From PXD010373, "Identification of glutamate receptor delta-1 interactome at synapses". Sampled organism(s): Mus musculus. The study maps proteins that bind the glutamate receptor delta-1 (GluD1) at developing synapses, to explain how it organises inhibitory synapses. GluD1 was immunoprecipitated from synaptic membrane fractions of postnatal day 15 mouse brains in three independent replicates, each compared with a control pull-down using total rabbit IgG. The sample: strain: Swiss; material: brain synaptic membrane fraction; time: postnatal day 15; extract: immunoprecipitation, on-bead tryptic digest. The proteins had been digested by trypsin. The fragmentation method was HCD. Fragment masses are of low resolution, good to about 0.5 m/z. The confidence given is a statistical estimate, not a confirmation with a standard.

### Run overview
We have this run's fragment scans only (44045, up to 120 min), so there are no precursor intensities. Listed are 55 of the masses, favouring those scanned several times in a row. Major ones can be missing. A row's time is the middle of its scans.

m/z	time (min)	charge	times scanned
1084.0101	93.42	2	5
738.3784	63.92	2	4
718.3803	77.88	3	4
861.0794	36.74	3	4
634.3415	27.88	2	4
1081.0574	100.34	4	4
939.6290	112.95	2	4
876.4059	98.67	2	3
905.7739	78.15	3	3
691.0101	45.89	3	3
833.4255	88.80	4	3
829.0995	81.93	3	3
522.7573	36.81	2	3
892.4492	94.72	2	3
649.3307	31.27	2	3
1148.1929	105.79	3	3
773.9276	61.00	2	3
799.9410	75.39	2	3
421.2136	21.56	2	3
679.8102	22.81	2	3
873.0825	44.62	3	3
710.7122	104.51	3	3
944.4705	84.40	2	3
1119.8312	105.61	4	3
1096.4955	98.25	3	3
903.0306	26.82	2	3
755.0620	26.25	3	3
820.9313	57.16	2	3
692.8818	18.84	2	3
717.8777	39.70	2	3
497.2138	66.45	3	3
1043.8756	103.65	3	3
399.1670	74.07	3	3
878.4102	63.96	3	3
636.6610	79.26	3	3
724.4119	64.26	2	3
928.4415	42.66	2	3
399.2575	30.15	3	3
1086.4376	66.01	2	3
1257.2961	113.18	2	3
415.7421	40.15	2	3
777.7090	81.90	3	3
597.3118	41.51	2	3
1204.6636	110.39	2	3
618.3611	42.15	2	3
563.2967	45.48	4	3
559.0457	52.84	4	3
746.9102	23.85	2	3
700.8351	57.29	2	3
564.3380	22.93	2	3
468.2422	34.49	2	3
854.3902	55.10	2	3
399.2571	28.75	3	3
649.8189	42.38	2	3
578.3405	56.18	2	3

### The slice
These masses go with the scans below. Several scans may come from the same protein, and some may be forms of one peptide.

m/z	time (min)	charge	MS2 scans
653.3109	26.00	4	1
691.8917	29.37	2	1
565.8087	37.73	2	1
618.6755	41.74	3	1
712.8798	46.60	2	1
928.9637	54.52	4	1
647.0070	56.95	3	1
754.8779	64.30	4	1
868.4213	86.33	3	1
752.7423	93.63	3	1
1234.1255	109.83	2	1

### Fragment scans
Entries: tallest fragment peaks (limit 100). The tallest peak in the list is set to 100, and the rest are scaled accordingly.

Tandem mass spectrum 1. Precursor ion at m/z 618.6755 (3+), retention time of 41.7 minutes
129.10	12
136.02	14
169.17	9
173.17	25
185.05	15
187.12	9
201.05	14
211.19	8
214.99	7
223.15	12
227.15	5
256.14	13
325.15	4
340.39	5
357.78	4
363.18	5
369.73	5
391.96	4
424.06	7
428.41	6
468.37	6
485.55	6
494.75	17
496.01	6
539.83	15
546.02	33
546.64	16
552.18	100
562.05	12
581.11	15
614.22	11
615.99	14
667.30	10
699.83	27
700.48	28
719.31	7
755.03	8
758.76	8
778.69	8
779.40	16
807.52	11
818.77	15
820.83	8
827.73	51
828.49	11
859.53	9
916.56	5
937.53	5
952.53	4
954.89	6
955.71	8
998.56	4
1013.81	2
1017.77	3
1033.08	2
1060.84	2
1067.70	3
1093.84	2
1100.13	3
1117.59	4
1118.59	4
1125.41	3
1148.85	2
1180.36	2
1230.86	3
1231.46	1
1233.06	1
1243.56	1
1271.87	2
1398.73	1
Assigned peaks: 667.30 y6, 1117.59 y10, 1230.86 y11 +L, 615.99 y11++, 1398.73 y13 +PA, 699.83 y13++, 779.40 y15++ +GT, 827.73 y16++ +P, 552.18 y16+++, 581.11 y17+++ +S, 201.05 b2 +LS, 129.10 y1-H2O, 937.53 y9-NH3, 546.02 y16-H2O+++, 719.31 b8-H2O, 173.17 a2, 494.75 b10++ or y14-H2O+++, 818.77 y16-H2O++ or y16-NH3++, 136.02 Imm-Y
Leading candidate: LSPGTPALYSEAAAHLKK
Confidence: fairly confident

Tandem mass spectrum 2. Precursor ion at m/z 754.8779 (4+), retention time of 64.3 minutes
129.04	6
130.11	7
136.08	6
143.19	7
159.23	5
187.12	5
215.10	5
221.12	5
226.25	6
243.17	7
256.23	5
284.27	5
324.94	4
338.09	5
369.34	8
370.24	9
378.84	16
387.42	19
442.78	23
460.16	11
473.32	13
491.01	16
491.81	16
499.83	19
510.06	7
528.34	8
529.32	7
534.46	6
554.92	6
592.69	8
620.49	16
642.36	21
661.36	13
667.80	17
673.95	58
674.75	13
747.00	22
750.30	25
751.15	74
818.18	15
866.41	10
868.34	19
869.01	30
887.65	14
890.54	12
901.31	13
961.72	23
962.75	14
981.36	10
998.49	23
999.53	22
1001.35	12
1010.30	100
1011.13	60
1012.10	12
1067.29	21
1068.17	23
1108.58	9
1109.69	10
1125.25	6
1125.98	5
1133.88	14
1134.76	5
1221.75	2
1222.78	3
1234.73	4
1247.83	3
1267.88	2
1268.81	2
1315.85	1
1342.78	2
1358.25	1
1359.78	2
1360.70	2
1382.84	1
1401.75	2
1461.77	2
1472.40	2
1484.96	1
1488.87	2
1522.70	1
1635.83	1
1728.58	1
Assigned peaks: 473.32 y4, 620.49 y5 +F, 1108.58 y10, 554.92 y10++, 1221.75 y11 +I, 818.18 y14++ +FEH, 961.72 y16++ +WT, 1010.30 y17++ +P, 673.95 y17+++, 1067.29 y18++ +N, 528.34 b4, 642.36 b5 +N, 378.84 b6++ +N, 442.78 b7++ +Q, 998.49 b8 +N, 499.83 b8++, 1133.88 b19++, 129.04 y1-H2O, 130.11 y1-NH3, 866.41 b7-H2O, 387.42 a3, 868.34 y15++ or y22+++, 981.36 b8-NH3 or b16-H2O++, 159.23 Imm-W
Leading candidate: ERELNNQNPWTFEHIATANMFGIRK
Confidence: confident

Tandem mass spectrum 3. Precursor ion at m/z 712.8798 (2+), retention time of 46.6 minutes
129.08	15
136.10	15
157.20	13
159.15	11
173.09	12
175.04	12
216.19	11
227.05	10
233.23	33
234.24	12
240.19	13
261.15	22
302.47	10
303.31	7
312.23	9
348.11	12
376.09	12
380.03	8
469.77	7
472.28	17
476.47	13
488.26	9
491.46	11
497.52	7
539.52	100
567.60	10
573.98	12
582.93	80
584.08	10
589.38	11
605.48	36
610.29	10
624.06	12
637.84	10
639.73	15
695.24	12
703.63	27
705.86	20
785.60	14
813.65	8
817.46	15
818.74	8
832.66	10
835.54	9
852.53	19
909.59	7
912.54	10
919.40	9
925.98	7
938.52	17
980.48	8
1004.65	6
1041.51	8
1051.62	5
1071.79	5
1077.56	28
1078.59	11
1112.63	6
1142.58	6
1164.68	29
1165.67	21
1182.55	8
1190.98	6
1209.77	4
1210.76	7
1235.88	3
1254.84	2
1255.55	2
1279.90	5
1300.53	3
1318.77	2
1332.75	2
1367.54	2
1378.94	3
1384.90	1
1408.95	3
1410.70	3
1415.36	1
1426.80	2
Assigned peaks: 175.04 y1 +R, 488.26 y4 +QKG, 589.38 y5 +T, 817.46 y7 +DL, 980.48 y8 +Y, 1077.56 y9 +P, 539.52 y9++, 1164.68 y10 +S, 582.93 y10++, 261.15 b2 +FL, 348.11 b3 +S, 157.20 y1-H2O, 573.98 y10-H2O++, 919.40 b8-H2O, 233.23 a2, 136.10 Imm-Y, 1078.59 y9 isotope, 1165.67 y10 isotope
Leading candidate: FLSPYDLTQKGR
Confidence: confident

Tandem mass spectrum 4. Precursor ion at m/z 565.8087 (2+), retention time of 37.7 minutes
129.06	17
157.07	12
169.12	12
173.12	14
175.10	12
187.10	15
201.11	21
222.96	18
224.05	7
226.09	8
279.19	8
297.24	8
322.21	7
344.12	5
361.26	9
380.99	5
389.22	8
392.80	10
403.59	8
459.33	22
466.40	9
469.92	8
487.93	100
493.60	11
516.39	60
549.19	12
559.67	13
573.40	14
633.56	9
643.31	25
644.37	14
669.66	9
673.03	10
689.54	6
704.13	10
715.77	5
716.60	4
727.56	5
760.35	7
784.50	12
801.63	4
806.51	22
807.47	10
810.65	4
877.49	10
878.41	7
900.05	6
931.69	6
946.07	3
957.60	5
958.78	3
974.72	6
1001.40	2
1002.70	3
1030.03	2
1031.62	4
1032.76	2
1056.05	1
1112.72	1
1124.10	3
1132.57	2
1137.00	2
Assigned peaks: 175.10 y1 +R, 322.21 y2 +F, 459.33 y3 +H, 643.31 y5 +AL, 806.51 y6 +Y, 403.59 y6++, 877.49 y7 +A, 974.72 y8 +P, 487.93 y8++, 1031.62 y9 +G, 516.39 y9++, 157.07 b2 +VG, 957.60 y8-NH3, 129.06 a2, 226.09 a3, 297.24 a4, 807.47 y6 isotope, 878.41 y7 isotope, 958.78 y8-NH3 isotope, 1032.76 y9 isotope
Leading candidate: VGPAYALHFR
Confidence: confident

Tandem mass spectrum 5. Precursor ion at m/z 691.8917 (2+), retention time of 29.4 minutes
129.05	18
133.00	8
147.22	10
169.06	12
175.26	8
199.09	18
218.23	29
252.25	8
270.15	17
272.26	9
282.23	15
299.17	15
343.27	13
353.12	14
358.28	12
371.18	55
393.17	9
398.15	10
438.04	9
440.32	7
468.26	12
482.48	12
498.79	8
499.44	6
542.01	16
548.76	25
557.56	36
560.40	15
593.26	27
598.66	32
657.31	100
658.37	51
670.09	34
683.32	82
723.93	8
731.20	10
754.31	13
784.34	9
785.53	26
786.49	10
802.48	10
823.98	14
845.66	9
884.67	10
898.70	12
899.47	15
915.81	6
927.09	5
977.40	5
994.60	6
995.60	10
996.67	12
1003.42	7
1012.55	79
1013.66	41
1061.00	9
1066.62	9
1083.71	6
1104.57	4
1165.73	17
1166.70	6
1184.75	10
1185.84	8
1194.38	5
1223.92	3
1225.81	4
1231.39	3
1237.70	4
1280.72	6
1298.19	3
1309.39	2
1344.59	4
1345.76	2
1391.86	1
Assigned peaks: 175.26 y1 +R, 560.40 y5, 657.31 y6 +P, 785.53 y7 +K, 898.70 y8 +L, 1012.55 y9 +N, 1083.71 y10 +A, 371.18 b4, 358.28 y3-H2O, 994.60 y9-H2O, 995.60 y9-NH3, 1066.62 y10-NH3, 169.06 b2-H2O, 282.23 b3-H2O, 353.12 b4-H2O, 468.26 b5-NH3, 1104.57 b11-NH3, 272.26 a3, 343.27 a4, 598.66 b6 or y11++, 683.32 precursor-H2O++, 658.37 y6 isotope, 786.49 y7 isotope, 1013.66 y9 isotope
Leading candidate: VSLANLKPSPNSR
Confidence: confident

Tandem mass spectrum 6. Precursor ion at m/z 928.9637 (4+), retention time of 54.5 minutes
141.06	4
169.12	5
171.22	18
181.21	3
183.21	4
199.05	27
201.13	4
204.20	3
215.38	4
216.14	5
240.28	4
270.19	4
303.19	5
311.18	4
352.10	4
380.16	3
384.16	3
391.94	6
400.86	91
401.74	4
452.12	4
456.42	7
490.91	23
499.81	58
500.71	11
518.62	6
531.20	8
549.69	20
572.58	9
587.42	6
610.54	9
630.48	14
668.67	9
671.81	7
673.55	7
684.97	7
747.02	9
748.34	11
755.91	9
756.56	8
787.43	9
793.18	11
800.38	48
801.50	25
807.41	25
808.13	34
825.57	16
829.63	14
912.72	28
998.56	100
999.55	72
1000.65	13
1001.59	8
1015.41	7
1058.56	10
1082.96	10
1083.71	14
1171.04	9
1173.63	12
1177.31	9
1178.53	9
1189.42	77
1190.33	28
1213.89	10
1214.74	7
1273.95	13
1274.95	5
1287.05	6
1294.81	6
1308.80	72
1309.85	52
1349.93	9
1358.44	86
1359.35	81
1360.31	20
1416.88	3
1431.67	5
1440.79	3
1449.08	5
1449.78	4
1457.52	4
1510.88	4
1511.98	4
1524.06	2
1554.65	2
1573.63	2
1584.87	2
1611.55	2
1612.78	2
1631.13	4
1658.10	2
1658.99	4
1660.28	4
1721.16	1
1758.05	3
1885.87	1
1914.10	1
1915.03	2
Assigned peaks: 531.20 y5, 352.10 y7++ +TA, 800.38 y8 +P, 400.86 y8++, 998.56 y10 +PT, 499.81 y10++, 216.14 b2 +SQ, 303.19 b3 +S, 787.43 b7, 684.97 b12++, 1510.88 b14 +AA, 755.91 b14++, 829.63 b15++ +F, 1082.96 b20++, 1189.42 b22++ +PD, 793.18 b22+++, 825.57 b23+++ +P, 1308.80 b25++ +AA, 1358.44 b26++ +V, 1457.52 b28++ +PT, 199.05 b2-NH3, 801.50 y8 isotope, 999.55 y10 isotope, 1511.98 b14 isotope
Leading candidate: SQSLQDQPTRNLAAFPASHDPDPAAVPTPTATPSAR
Confidence: fairly confident

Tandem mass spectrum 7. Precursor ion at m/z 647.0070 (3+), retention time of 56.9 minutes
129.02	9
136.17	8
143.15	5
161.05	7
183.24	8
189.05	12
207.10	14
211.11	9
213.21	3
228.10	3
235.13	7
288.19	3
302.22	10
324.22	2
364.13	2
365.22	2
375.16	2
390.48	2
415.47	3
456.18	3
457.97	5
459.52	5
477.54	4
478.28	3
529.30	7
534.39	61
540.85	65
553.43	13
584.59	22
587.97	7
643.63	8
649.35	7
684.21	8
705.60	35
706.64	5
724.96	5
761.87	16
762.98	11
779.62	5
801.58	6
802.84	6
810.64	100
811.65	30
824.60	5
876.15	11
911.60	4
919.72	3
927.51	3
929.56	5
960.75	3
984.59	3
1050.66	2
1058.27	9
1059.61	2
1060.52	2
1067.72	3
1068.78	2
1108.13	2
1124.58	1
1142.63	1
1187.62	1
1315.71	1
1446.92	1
Assigned peaks: 288.19 y2 +LR, 1067.72 y9, 534.39 y9++, 705.60 y12++ +LND, 761.87 y13++ +L, 810.64 y14++ +P, 540.85 y14+++, 876.15 y15++ +M, 584.59 y15+++, 919.72 y16++ +S, 189.05 b2 +TS, 824.60 y7-H2O, 801.58 y14-H2O++, 302.22 b3-H2O, 161.05 a2, 1068.78 y9 isotope
Leading candidate: TSMPLLNDPQSVPDRLR
Confidence: confident

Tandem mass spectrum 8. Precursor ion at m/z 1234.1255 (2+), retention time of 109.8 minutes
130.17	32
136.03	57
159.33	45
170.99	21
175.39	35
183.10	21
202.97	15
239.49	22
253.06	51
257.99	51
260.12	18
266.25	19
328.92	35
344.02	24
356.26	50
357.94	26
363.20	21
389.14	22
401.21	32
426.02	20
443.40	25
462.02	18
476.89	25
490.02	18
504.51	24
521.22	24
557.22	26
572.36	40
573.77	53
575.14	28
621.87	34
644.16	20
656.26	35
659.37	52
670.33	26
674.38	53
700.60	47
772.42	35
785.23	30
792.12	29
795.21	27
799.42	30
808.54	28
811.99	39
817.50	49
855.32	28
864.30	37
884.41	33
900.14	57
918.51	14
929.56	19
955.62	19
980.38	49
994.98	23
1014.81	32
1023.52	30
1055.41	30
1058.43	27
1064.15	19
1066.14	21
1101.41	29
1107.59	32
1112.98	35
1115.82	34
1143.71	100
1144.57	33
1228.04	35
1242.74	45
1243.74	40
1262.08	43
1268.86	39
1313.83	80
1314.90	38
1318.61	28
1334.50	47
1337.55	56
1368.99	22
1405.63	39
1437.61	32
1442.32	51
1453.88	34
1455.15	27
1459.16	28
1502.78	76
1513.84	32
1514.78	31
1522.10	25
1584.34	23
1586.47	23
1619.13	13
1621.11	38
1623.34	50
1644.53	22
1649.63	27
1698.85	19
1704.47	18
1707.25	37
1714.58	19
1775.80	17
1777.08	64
Assigned peaks: 175.39 y1 +R, 401.21 y3 +LL, 572.36 y5 +GN, 659.37 y6 +S, 772.42 y7 +L, 1014.81 y9 +NQ, 1143.71 y10 +E, 1242.74 y11 +V, 621.87 y11++, 1313.83 y12 +A, 1513.84 y14 +SI, 1775.80 y16 +DF, 462.02 b5, 1453.88 b14, 170.99 b2-H2O, 575.14 b6-H2O, 674.38 b7-H2O, 1023.52 b10-H2O, 1144.57 y10 isotope, 1243.74 y11 isotope, 1314.90 y12 isotope, 1514.78 y14 isotope
Leading candidate: STSVSMVDFSIAVENQLSGNLLR
Confidence: confident

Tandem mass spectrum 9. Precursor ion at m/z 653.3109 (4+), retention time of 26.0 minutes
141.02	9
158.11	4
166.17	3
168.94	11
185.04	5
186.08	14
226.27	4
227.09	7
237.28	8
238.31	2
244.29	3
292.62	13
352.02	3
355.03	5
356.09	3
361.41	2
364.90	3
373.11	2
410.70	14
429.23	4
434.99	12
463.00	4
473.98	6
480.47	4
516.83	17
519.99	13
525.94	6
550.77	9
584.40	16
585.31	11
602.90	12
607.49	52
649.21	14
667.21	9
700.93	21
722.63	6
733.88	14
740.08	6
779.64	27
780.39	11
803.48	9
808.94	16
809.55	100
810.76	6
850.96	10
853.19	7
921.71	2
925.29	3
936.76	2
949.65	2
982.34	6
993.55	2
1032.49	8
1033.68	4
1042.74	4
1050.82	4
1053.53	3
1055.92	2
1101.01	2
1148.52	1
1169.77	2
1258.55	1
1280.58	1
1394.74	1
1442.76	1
Assigned peaks: 244.29 y4++, 584.40 y5 +P, 292.62 y5++, 361.41 y6++ +H, 410.70 y7++ +V, 1032.49 y9 +PD, 516.83 y9++, 1169.77 y10 +H, 667.21 y11++ +Y, 779.64 y13++ +PQ, 519.99 y13+++, 1050.82 y17++, 700.93 y17+++, 733.88 y18+++ +V, 809.55 y20+++ +PE, 186.08 b2 +AN, 1053.53 b9, 780.39 b20+++, 168.94 b2-NH3, 1033.68 y9 isotope
Leading candidate: ANPEVHNYQPQYHPDVHPSQPR
Confidence: confident

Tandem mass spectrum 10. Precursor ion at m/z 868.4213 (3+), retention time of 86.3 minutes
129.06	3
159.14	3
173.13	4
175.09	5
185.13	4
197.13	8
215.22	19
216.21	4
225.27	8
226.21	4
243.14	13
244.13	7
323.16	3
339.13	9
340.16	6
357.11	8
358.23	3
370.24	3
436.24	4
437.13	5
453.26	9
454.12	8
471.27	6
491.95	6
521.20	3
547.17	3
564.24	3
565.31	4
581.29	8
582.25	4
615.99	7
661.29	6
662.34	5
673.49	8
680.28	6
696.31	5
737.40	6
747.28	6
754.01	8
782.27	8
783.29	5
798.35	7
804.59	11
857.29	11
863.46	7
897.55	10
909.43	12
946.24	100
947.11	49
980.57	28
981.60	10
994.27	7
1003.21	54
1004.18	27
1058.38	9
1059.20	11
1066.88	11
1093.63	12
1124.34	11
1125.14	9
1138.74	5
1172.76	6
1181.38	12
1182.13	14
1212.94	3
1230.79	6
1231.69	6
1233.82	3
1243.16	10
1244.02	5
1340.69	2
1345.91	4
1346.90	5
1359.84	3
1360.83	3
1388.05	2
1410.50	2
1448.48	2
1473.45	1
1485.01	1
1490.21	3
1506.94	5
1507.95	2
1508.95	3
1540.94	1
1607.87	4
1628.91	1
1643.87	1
Assigned peaks: 175.09 y1 +R, 173.13 y3++ +GI, 737.40 y6 +NMF, 909.43 y8 +TA, 980.57 y9 +A, 1093.63 y10 +I, 1230.79 y11 +H, 615.99 y11++, 680.28 y12++ +E, 754.01 y13++ +F, 1607.87 y14 +T, 804.59 y14++, 897.55 y15++ +W, 946.24 y16++ +P, 1003.21 y17++ +N, 1066.88 y18++ +Q, 1124.34 y19++ +N, 1181.38 y20++ +N, 243.14 b2 +EL, 357.11 b3 +N, 471.27 b4 +N, 339.13 b3-H2O, 453.26 b4-H2O, 581.29 b5-H2O, 696.31 b6-NH3, 215.22 a2, 159.14 Imm-W, 981.60 y9 isotope
Leading candidate: ELNNQNPWTFEHIATANMFGIR
Confidence: confident

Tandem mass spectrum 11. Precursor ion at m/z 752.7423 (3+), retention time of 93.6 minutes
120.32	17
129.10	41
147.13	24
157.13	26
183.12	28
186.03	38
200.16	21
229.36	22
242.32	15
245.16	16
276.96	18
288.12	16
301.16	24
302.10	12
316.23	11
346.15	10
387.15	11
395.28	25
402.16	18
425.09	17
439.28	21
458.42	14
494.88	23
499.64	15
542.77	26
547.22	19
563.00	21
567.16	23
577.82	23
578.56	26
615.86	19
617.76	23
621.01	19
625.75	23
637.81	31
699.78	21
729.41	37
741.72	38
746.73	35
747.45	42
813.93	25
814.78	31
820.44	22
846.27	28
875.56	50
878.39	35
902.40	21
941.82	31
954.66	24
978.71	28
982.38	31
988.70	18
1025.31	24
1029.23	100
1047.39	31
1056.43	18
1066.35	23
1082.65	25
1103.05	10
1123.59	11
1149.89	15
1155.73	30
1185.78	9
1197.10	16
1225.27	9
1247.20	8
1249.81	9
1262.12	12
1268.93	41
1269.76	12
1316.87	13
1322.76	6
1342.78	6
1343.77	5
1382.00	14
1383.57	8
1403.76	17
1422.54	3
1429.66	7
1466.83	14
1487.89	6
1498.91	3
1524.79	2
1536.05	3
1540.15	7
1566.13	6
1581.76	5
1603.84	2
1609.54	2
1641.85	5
Assigned peaks: 147.13 y1 +K, 747.45 y6, 875.56 y7 +K, 988.70 y8 +L, 494.88 y8++, 615.86 y10++ +EI, 978.71 y16++, 1029.23 y17++ +T, 200.16 b2 +AQ, 301.16 b3 +T, 1155.73 b10, 578.56 b10++, 1268.93 b11 +I, 1382.00 b12 +L, 820.44 b14++ +KE, 547.22 b14+++, 129.10 y1-H2O, 183.12 b2-NH3, 982.38 b17-H2O++, 729.41 y12++ or y18+++, 1269.76 b11 isotope
Leading candidate: AQTEVDRLLEILKEVENEK
Confidence: confident

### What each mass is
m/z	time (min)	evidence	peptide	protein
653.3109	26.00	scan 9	ANPEVHNYQPQYHPDVHPSQPR	Epb41l4b
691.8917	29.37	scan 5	VSLANLKPSPNSR	Mrpl15
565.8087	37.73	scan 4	VGPAYALHFR	Epb41l4b
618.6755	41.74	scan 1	LSPGTPALYSEAAAHLKK	Epb41l4b
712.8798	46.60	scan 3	FLSPYDLTQKGR	Mrpl16
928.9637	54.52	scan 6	SQSLQDQPTRNLAAFPASHDPDPAAVPTPTATPSAR	Mink1
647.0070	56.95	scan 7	TSMPLLNDPQSVPDRLR	Dgki
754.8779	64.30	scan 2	ERELNNQNPWTFEHIATANMFGIRK	Mrpl16
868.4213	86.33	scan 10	ELNNQNPWTFEHIATANMFGIR	Mrpl16
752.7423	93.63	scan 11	AQTEVDRLLEILKEVENEK	Erc1
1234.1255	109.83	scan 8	STSVSMVDFSIAVENQLSGNLLR	Farp1

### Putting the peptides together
- Scans 1, 4 and 9: 3 peptides of Erythrocyte membrane protein band 4.1 like 4b (Epb41l4b, A2ALK6). These scans cover residues 152-161, 440-461 and 541-558 of its 899 residues.
- Scans 2, 3 and 10: 3 peptides of Large ribosomal subunit protein uL16m (Mrpl16, Q99N93). These scans cover residues 204-240 of its 251 residues.